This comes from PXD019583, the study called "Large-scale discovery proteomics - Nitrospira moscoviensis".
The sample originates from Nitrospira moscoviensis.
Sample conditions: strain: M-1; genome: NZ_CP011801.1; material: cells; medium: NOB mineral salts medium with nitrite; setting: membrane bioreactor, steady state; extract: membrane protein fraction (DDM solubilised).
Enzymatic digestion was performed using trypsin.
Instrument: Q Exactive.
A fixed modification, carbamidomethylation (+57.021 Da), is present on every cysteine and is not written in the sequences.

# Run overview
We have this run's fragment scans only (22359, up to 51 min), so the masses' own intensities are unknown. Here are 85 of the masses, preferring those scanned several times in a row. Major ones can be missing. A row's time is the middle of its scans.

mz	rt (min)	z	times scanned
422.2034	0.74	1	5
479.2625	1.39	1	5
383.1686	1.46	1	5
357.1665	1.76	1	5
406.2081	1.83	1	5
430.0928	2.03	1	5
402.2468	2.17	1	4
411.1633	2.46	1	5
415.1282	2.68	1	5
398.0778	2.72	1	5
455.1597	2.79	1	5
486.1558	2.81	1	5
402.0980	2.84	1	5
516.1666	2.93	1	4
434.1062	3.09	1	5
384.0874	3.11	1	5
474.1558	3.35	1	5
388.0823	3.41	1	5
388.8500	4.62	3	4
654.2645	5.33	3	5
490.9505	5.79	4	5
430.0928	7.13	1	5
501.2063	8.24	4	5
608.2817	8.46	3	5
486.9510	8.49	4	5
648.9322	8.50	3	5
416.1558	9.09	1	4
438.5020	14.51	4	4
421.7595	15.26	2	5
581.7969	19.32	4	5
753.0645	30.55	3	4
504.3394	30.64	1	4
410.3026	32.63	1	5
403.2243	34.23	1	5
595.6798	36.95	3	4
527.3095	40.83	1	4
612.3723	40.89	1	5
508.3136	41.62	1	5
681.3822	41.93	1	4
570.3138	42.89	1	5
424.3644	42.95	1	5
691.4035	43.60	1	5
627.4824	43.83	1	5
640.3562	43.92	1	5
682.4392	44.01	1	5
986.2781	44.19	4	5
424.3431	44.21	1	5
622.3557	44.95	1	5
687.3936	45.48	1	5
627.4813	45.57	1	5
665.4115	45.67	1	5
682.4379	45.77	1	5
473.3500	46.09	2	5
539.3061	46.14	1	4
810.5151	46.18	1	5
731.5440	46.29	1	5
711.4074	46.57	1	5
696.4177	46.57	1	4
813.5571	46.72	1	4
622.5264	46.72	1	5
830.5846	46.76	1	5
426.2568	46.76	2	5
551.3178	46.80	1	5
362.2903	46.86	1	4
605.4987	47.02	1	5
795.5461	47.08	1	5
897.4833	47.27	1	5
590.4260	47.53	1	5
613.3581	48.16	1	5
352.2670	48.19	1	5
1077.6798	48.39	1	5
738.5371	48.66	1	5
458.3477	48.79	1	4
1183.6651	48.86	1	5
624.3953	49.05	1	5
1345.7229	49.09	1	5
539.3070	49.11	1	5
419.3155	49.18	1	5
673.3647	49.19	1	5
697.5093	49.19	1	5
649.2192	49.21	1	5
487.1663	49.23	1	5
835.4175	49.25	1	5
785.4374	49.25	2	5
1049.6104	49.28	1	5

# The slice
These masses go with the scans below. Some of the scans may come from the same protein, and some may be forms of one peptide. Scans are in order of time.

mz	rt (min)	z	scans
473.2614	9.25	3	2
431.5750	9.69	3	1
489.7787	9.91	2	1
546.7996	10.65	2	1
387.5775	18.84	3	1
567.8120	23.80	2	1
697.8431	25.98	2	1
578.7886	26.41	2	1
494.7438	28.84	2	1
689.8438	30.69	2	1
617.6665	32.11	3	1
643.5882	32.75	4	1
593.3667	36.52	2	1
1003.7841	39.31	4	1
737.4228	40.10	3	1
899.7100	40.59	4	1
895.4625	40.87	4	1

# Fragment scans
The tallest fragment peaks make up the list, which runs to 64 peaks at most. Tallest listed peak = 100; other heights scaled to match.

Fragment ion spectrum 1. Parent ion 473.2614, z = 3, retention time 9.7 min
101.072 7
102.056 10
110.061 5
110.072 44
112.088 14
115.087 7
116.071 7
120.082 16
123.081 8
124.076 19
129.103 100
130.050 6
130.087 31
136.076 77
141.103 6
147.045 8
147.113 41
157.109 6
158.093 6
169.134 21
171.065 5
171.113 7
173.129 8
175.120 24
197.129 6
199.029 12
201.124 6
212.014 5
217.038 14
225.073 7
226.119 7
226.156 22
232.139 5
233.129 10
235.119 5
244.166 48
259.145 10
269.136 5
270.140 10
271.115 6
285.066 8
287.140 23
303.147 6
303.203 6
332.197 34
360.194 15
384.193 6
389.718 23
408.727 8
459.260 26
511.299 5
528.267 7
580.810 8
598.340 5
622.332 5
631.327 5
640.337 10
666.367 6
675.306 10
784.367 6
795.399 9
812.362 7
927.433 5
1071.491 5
Fragment matches: 101.072 is imm. Q, 102.056 is imm. E, 112.088 is imm. R-NH3, 136.076 is imm. Y, 157.109 is y1-H2O, 158.093 is y1-NH3, 175.120 is y1, 232.139 is y2, 360.194 is y3, 389.718 is y6++, 459.260 is y4, 511.299 is b5, 580.810 is y10++, 598.340 is y5-NH3, 622.332 is b11++, 631.327 is y11++, 640.337 is b6
Proposed sequence: RTPVGEYRVQGR
Confidence: near certain
Other contenders: -

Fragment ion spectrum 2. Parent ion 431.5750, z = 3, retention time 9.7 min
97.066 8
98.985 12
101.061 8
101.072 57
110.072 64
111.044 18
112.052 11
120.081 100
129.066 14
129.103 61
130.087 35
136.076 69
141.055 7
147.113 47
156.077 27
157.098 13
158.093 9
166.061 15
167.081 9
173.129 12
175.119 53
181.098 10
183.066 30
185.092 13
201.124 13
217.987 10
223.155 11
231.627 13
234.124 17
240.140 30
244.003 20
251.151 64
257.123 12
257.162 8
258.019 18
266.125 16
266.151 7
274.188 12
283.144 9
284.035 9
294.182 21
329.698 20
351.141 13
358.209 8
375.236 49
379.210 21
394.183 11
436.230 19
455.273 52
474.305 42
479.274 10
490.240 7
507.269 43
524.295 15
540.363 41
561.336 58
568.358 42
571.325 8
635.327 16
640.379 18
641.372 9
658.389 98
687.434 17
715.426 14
Fragment matches: none made
Proposed sequence: no peptide assigned

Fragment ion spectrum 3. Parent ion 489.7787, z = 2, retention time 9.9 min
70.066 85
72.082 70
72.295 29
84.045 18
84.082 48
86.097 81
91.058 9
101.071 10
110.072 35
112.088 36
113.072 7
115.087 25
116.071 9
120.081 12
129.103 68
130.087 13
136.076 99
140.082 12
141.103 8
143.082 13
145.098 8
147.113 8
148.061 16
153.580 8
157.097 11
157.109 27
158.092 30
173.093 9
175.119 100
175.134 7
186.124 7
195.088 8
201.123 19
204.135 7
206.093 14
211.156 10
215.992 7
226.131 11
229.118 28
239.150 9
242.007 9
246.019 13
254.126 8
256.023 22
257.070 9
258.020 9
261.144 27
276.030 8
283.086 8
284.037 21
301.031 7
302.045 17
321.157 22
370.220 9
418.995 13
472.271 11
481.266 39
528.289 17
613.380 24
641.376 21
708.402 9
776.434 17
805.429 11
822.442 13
Fragment matches: 72.082 is imm. V, 86.097 is imm. L/I, 112.088 is imm. R-NH3, 136.076 is imm. Y, 157.109 is y1-H2O, 158.092 is y1-NH3, 175.119 is y1, 254.126 is b2-NH3, 261.144 is y4-NH3++, 321.157 is y2-NH3, 481.266 is prec-NH3++, 528.289 is b5, 613.380 is a6, 641.376 is b6, 708.402 is y6, 805.429 is y7-NH3, 822.442 is y7
Proposed sequence: RNAVSLYR
Confidence: near certain
Other contenders: -

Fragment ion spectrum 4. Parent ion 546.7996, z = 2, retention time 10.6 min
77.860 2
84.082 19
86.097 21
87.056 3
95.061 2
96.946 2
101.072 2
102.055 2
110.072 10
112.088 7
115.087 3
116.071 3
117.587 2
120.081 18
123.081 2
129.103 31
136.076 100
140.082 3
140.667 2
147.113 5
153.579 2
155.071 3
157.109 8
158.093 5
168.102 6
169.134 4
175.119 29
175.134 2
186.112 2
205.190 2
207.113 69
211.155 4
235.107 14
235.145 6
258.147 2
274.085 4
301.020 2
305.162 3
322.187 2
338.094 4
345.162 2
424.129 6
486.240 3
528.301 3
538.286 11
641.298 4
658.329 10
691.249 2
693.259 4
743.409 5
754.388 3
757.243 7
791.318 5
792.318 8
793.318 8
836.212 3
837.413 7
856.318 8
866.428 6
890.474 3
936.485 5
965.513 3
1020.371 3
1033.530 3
Fragment matches: 86.097 is imm. L/I, 87.056 is imm. N, 112.088 is imm. R-NH3, 120.081 is imm. F, 157.109 is y1-H2O, 158.093 is y1-NH3, 175.119 is y1, 207.113 is b4-NH3++, 305.162 is y2-NH3, 322.187 is y2, 538.286 is prec-NH3++, 641.298 is b6-NH3, 658.329 is b6, 754.388 is b7-NH3, 837.413 is y7, 936.485 is y8
Proposed sequence: RVSSNNIFR
Confidence: near certain
Other contenders: -

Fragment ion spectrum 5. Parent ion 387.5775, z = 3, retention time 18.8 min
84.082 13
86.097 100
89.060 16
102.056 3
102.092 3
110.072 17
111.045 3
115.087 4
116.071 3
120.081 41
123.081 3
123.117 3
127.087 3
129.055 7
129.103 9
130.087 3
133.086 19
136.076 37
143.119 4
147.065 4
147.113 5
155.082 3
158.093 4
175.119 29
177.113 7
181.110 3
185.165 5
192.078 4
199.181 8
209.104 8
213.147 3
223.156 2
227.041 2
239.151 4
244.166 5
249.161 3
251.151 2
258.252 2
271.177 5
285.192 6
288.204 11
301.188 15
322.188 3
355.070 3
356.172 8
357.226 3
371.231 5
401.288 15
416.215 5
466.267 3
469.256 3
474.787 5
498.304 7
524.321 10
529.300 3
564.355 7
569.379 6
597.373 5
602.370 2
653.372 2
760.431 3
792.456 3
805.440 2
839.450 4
Fragment matches: 86.097 is imm. L/I, 102.056 is imm. E, 136.076 is imm. Y, 158.093 is y1-NH3, 175.119 is y1, 185.165 is a2, 271.177 is y2-NH3, 288.204 is y2, 401.288 is y3, 466.267 is y7-NH3++, 474.787 is y7++, 498.304 is b4, 524.321 is y8++, 564.355 is y4, 569.379 is a5, 597.373 is b5, 760.431 is b6, 792.456 is y6
Proposed sequence: IVREVYLLR
Confidence: near certain
Other contenders: -
Apparently also in the isolation window: FAHLYLDGPK (3+, m/z 387.54): 147.113 is y1, 244.166 is y2, 301.188 is y3, 356.172 is b3, 416.215 is y4, 469.256 is b4, 529.300 is y5

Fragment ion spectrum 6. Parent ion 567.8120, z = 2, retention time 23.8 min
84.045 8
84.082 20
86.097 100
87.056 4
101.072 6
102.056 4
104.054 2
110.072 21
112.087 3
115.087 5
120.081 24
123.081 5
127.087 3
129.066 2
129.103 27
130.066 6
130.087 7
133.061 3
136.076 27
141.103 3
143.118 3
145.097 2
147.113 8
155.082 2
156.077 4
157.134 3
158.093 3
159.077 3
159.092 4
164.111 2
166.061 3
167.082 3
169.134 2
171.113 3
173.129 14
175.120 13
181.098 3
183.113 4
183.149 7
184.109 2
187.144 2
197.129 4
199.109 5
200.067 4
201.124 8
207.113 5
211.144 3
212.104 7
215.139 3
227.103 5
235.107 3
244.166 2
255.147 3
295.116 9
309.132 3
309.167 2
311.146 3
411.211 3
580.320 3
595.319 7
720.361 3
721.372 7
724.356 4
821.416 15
Fragment matches: 84.045 is imm. E-H2O, 86.097 is imm. L/I, 102.056 is imm. E, 112.087 is imm. R-NH3, 136.076 is imm. Y, 158.093 is y1-NH3, 173.129 is a2, 175.120 is y1, 183.113 is b2-H2O, 183.149 is internal-LP-CO, 199.109 is internal-PE-CO, 201.124 is b2, 211.144 is internal-LP, 227.103 is internal-PE, 411.211 is y7++, 595.319 is y5, 724.356 is y6, 821.416 is y7
Proposed sequence: LSLPETVYGR
Confidence: near certain
Other contenders: -

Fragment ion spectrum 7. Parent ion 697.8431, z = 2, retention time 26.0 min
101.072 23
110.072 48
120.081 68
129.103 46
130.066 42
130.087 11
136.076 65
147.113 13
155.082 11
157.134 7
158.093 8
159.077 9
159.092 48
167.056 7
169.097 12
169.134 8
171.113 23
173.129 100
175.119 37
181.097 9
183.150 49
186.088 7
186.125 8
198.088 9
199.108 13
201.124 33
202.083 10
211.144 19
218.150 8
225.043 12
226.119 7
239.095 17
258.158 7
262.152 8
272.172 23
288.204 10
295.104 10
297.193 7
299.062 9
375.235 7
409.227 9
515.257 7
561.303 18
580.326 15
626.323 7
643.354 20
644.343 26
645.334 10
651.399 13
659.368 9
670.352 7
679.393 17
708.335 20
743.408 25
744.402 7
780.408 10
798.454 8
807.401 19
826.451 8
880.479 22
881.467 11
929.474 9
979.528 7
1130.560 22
Fragment matches: 158.093 is y1-NH3, 159.092 is imm. W, 173.129 is a2, 175.119 is y1, 201.124 is b2, 262.152 is y2, 375.235 is y3, 561.303 is y5, 644.343 is y6-CH4SO, 708.335 is y6, 743.408 is y7-CH4SO, 807.401 is y7, 1130.560 is y10-CH4SO
Proposed sequence: TVSNWVM(+15.99)GELSR
Confidence: near certain
Other contenders: -

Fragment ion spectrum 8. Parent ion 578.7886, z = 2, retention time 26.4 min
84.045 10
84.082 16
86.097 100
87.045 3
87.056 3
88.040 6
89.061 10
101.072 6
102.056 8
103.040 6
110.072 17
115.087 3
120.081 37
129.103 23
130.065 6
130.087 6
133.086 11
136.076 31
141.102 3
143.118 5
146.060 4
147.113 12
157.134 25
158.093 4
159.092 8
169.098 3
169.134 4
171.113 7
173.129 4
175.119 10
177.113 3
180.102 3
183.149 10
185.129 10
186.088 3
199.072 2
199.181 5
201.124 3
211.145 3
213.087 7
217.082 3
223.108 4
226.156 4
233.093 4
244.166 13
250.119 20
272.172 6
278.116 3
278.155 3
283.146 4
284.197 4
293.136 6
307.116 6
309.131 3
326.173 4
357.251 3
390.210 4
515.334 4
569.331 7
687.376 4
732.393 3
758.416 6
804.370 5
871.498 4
Fragment matches: 84.082 is imm. K-NH3, 86.097 is imm. L/I, 87.056 is a1, 88.040 is imm. D, 120.081 is imm. F, 129.103 is y1-H2O, 130.087 is y1-NH3, 136.076 is imm. Y, 147.113 is y1, 183.149 is internal-LP-CO, 211.145 is internal-LP, 213.087 is internal-PD, 226.156 is y2-H2O, 244.166 is y2, 250.119 is a2, 278.116 is b2, 326.173 is internal-PDL, 357.251 is y3, 569.331 is y5, 732.393 is y6
Proposed sequence: NYFYPDLPK
Confidence: near certain
Other contenders: -

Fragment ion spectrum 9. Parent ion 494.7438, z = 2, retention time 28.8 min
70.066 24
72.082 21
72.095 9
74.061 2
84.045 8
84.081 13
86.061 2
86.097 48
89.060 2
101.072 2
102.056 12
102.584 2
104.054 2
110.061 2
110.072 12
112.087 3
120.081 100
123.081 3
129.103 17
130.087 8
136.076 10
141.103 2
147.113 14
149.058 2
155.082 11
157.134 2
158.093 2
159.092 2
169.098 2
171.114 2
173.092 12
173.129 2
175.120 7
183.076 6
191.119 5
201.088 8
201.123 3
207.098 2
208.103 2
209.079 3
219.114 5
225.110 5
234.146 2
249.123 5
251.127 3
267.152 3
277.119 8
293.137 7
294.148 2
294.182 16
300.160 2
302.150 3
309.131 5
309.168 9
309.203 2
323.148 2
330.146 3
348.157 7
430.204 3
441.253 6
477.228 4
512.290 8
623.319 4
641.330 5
Fragment matches: 84.045 is imm. E-H2O, 84.081 is imm. K-NH3, 102.056 is a1, 120.081 is imm. F, 129.103 is y1-H2O, 130.087 is y1-NH3, 147.113 is y1, 173.092 is a2, 183.076 is b2-H2O, 191.119 is internal-AF-CO, 201.088 is b2, 219.114 is internal-AF, 249.123 is internal-FE-CO, 277.119 is internal-FE, 294.182 is y2, 330.146 is b3-H2O, 348.157 is b3, 441.253 is y3, 512.290 is y4, 623.319 is y5-H2O, 641.330 is y5
Proposed sequence: EAFEAFFK
Confidence: near certain
Other contenders: -

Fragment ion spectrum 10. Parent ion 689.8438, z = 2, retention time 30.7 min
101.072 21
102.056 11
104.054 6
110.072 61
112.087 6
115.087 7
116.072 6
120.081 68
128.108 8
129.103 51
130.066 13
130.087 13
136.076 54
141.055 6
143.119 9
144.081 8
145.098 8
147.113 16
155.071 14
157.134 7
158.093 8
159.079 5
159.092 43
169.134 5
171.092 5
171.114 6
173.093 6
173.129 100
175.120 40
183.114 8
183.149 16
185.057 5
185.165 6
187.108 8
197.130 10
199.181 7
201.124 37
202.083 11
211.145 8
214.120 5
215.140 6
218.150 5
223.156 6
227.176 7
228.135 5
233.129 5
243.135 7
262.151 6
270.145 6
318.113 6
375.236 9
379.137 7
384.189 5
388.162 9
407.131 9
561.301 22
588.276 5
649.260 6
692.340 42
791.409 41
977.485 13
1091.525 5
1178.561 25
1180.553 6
Relative to scan 7, the neutral mass is about 16.00 Da lighter. Recurring here: scan 7's b2, y1, y2, y3 and y5. Moved by the same mass: that scan's y6 to 692.340, y7 to 791.409.
Fragment matches: 102.056 is imm. E, 104.054 is imm. M, 112.087 is imm. R-NH3, 158.093 is y1-NH3, 159.092 is imm. W, 173.129 is a2, 175.120 is y1, 183.114 is b2-H2O, 187.108 is internal-VS, 201.124 is b2, 202.083 is internal-SN, 215.140 is internal-EL-CO, 243.135 is internal-EL, 262.151 is y2, 270.145 is b3-H2O, 318.113 is internal-MGE, 375.236 is y3, 384.189 is b4-H2O, 388.162 is internal-SNW, 561.301 is y5, 588.276 is b5, 692.340 is y6, 791.409 is y7, 977.485 is y8, 1091.525 is y9, 1178.561 is y10
Proposed sequence: TVSNWVMGELSR
Confidence: near certain
Other contenders: -

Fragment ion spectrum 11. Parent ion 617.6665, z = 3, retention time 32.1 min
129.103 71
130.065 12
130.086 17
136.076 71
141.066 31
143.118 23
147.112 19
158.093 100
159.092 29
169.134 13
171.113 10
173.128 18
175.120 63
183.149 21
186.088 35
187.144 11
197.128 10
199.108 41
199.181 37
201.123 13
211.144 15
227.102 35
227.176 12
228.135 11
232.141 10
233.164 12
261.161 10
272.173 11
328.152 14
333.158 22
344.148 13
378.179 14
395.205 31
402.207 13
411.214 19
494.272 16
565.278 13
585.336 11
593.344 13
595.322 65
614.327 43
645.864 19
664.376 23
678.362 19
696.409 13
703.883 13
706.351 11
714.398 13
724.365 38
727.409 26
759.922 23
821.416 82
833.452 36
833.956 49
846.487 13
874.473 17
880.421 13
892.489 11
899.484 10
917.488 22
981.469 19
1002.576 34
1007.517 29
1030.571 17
Compared with scan 6, the neutral mass is about 716.37 Da heavier. Shared peaks include scan 6's y1, y5, y6, y7 and y7++. Moved by the same mass: that scan's b2 to 917.488 (b8 here).
Fragment matches: 136.076 is imm. Y, 158.093 is a2, 173.128 is internal-LS-CO, 175.120 is y1, 183.149 is internal-LP-CO, 186.088 is b2, 199.108 is internal-PE-CO, 201.123 is internal-LS, 211.144 is internal-LP, 227.102 is internal-PE, 232.141 is y2, 233.164 is internal-FL-CO, 261.161 is internal-FL, 328.152 is internal-PET, 333.158 is b3, 378.179 is y3-NH3, 395.205 is y3, 402.207 is y7-H2O++, 411.214 is y7++, 494.272 is y4, 595.322 is y5, 645.864 is y11++, 706.351 is y6-H2O, 724.365 is y6, 759.922 is y13++, 821.416 is y7, 833.452 is y14++, 833.956 is y14++ iso1, 899.484 is b8-H2O, 917.488 is b8, 1002.576 is a9, 1030.571 is b9
Proposed sequence: NAFLDRLSLPETVYGR
Confidence: near certain
Other contenders: -

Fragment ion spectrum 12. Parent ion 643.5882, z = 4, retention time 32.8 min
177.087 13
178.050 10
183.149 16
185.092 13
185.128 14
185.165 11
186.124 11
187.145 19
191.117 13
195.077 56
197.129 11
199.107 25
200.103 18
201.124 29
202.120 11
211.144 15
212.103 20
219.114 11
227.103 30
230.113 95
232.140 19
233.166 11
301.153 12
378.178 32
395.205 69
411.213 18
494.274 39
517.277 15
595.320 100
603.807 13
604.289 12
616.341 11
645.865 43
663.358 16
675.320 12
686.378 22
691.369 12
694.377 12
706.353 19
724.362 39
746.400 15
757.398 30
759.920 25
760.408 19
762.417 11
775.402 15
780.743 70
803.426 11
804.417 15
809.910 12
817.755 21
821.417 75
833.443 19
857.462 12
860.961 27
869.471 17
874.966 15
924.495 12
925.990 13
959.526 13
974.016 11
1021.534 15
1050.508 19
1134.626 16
Fragment matches: 183.149 is internal-LP-CO, 191.117 is internal-AF-CO, 199.107 is internal-PE-CO, 200.103 is internal-QA, 201.124 is internal-LS, 202.120 is a2, 211.144 is internal-LP, 212.103 is b2-H2O, 219.114 is internal-AF, 227.103 is internal-PE, 230.113 is b2, 232.140 is y2, 301.153 is b3, 378.178 is y3-NH3, 395.205 is y3, 411.213 is y7++, 494.274 is y4, 595.320 is y5, 645.865 is y11++, 694.377 is y12-H2O++, 706.353 is y6-H2O, 724.362 is y6, 759.920 is y13++, 780.743 is y20+++, 809.910 is b14-NH3++, 821.417 is y7, 833.443 is y14++, 874.966 is b15++, 925.990 is y16++, 1021.534 is y9, 1134.626 is y10
Proposed sequence: TQAFDRNAFLDRLSLPETVYGR via the M+2 peak
Confidence: near certain
Other contenders: -

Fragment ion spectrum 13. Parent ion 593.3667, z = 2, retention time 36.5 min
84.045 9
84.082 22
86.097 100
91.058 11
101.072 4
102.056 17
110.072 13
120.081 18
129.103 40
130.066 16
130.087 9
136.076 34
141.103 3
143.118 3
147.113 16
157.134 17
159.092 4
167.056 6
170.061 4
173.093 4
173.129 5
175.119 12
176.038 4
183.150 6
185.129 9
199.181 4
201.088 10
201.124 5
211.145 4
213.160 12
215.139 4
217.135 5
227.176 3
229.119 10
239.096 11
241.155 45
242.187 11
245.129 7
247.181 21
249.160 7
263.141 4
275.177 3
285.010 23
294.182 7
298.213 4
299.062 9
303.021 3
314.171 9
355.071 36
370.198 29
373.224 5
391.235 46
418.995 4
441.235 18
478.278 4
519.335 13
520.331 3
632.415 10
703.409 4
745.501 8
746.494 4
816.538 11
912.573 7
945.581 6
Fragment matches: 84.045 is imm. E-H2O, 84.082 is imm. K-NH3, 86.097 is imm. L/I, 102.056 is imm. E, 120.081 is imm. F, 129.103 is y1-H2O, 130.087 is y1-NH3, 147.113 is y1, 157.134 is internal-AI-CO, 173.093 is internal-EA-CO, 185.129 is internal-AI, 199.181 is internal-II-CO, 201.088 is internal-EA, 201.124 is internal-VE-CO, 213.160 is a2, 217.135 is internal-PF-CO, 227.176 is internal-II, 229.119 is internal-VE, 241.155 is b2, 242.187 is internal-IK, 245.129 is internal-PF, 294.182 is y2, 298.213 is internal-AII, 314.171 is internal-EAI, 370.198 is b3, 373.224 is y3-H2O, 391.235 is y3, 441.235 is b4, 519.335 is y4, 632.415 is y5, 745.501 is y6, 816.538 is y7, 945.581 is y8
Proposed sequence: (+27.99)-LVEAIIKPFK
Confidence: very likely
Other contenders: -

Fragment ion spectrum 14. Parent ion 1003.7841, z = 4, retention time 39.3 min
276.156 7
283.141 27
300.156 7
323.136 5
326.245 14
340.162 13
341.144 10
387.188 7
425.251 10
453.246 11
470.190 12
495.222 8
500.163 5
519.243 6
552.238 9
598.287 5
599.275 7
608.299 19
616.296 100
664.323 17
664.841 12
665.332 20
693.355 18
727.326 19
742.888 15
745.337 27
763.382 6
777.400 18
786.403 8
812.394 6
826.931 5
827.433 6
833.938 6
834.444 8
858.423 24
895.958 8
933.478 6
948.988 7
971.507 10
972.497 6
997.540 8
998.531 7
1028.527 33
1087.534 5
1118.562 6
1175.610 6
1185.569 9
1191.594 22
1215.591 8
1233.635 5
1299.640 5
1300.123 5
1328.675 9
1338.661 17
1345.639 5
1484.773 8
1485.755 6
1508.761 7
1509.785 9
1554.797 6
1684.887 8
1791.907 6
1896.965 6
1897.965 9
Fragment matches: 276.156 is y2, 283.141 is internal-PGQ, 323.136 is internal-EPN-H2O, 326.245 is b3, 340.162 is internal-PGQG, 341.144 is internal-EPN, 387.188 is y3-H2O, 453.246 is internal-PGQGL, 470.190 is internal-EPNE, 495.222 is internal-PDPGQ, 519.243 is y4, 552.238 is internal-PDPGQG, 598.287 is y5-H2O, 616.296 is y5, 727.326 is y6-H2O, 745.337 is y6, 858.423 is y7, 895.958 is y16++, 971.507 is y8, 1028.527 is y9, 1191.594 is y10, 1338.661 is y11, 1508.761 is y13
Proposed sequence: IIVPGPAGFHPPSAAQLGVSLPDPGQGLFYGLLEPNEEK
Confidence: very likely
Other contenders: -

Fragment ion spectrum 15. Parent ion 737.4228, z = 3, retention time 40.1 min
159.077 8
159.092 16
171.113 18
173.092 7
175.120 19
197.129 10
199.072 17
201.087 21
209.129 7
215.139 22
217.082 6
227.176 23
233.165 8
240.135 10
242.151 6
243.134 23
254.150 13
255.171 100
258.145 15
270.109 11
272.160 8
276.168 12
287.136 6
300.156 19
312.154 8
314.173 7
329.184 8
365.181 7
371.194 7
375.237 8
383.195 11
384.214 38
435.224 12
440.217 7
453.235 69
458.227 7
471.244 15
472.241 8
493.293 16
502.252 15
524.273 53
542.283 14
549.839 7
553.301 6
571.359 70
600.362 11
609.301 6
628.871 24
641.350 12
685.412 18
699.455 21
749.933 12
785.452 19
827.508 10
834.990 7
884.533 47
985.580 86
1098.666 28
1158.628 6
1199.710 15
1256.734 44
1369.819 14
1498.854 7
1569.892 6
Fragment matches: none made
Proposed sequence: none found

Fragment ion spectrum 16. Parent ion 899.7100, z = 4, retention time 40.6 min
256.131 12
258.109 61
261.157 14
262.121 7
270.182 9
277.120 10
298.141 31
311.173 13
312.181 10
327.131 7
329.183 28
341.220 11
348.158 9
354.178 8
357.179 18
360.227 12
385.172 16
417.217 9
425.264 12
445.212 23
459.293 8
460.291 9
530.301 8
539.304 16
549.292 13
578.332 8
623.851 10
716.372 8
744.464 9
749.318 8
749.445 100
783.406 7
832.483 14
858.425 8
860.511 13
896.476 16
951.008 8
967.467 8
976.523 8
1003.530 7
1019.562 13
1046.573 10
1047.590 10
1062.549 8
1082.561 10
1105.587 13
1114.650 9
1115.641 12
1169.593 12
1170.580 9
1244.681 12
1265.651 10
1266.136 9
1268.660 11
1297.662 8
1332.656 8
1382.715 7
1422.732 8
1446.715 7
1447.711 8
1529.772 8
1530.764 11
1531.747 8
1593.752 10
Fragment matches: 256.131 is internal-SPA, 258.109 is b3, 298.141 is internal-PAE, 312.181 is y2, 329.183 is a4, 341.220 is internal-LNL, 348.158 is internal-AEF, 357.179 is b4, 385.172 is internal-SPAE, 425.264 is y3, 445.212 is internal-PAEF, 539.304 is y4, 749.445 is y6, 832.483 is y7-CH4SO, 896.476 is y7, 1082.561 is y8, 1105.587 is y9-CH4SO, 1169.593 is y9, 1268.660 is y10-CH4SO, 1332.656 is y10, 1529.772 is y12-CH4SO, 1530.764 is y12-CH4SO iso1
Proposed sequence: AEGVSPAEFLATATLWDKIFNYSWM(+15.99)PLNLHR via the M+2 peak
Confidence: very likely
Other contenders: -

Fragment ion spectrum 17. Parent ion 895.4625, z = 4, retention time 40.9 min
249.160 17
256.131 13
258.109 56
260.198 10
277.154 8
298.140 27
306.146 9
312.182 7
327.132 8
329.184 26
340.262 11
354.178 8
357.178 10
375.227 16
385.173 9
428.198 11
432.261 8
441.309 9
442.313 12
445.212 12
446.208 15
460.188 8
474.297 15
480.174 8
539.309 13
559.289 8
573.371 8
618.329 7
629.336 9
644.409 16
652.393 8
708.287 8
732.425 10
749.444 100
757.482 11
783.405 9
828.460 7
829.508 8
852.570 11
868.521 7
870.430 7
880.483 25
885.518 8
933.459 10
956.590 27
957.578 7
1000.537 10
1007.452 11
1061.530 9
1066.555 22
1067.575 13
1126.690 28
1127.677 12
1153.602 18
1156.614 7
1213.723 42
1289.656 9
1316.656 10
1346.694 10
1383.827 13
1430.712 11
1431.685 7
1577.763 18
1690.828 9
Fragment matches: 256.131 is internal-SPA, 258.109 is b3, 298.140 is internal-PAE, 312.182 is y2, 329.184 is a4, 357.178 is b4, 375.227 is y6++, 385.173 is internal-SPAE, 445.212 is internal-PAEF, 539.309 is y4, 629.336 is internal-PAEFLA, 652.393 is y5, 732.425 is y6-NH3, 749.444 is y6, 880.483 is y7, 1066.555 is y8, 1153.602 is y9, 1316.656 is y10, 1430.712 is y11, 1577.763 is y12, 1690.828 is y13
Proposed sequence: AEGVSPAEFLATATLWDKIFNYSWMPLNLHR via the M+1 peak
Confidence: very likely
Other contenders: -

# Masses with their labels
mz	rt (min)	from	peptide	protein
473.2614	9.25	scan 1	RTPVGEYRVQGR	gyrA
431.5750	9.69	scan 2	unassigned	-
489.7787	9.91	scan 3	RNAVSLYR	gyrA
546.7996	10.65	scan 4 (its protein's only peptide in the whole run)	RVSSNNIFR	HTH cro/C1-type domain-containing protein (A0A0K2GBW7) (rests on one peptide)
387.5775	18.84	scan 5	IVREVYLLR	Uncharacterized protein (A0A0K2GB67)
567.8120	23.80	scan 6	LSLPETVYGR	Uncharacterized protein (A0A0K2GB67)
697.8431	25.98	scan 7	TVSNWVM(+15.99)GELSR	gatB
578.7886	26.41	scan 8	NYFYPDLPK	gatB
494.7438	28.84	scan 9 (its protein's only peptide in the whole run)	EAFEAFFK	TMEM205-like domain-containing protein (A0A0K2GFI5) (rests on one peptide)
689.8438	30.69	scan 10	TVSNWVMGELSR	gatB
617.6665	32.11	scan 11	NAFLDRLSLPETVYGR	Uncharacterized protein (A0A0K2GB67)
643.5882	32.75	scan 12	TQAFDRNAFLDRLSLPETVYGR via the M+2 peak	Uncharacterized protein (A0A0K2GB67)
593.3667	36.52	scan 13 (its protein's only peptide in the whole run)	(+27.99)-LVEAIIKPFK	glnB (rests on one peptide)
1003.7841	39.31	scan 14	IIVPGPAGFHPPSAAQLGVSLPDPGQGLFYGLLEPNEEK	forD
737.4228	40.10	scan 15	unassigned	-
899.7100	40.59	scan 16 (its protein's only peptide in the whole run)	AEGVSPAEFLATATLWDKIFNYSWM(+15.99)PLNLHR via the M+2 peak	Uncharacterized protein (A0A0K2G884) (rests on one peptide)
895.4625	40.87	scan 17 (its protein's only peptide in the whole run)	AEGVSPAEFLATATLWDKIFNYSWMPLNLHR via the M+1 peak	Uncharacterized protein (A0A0K2G884) (rests on one peptide)

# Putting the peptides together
- Scans 1 and 3: 2 peptides of DNA gyrase subunit A (gyrA, A0A0K2G694). These scans cover residues 517-524 and 723-734 of its 824 residues.
- Scans 5, 6, 11 and 12: 4 peptides of Uncharacterized protein (NITMOv2_1768, A0A0K2GB67). These scans cover residues 51-72 and 147-155 of its 248 residues.
- Scans 7, 8 and 10: 2 peptides of Aspartyl/glutamyl-tRNA(Asn/Gln) amidotransferase subunit B (gatB, A0A0K2GFU3). These scans cover residues 80-88 and 341-352 of its 476 residues.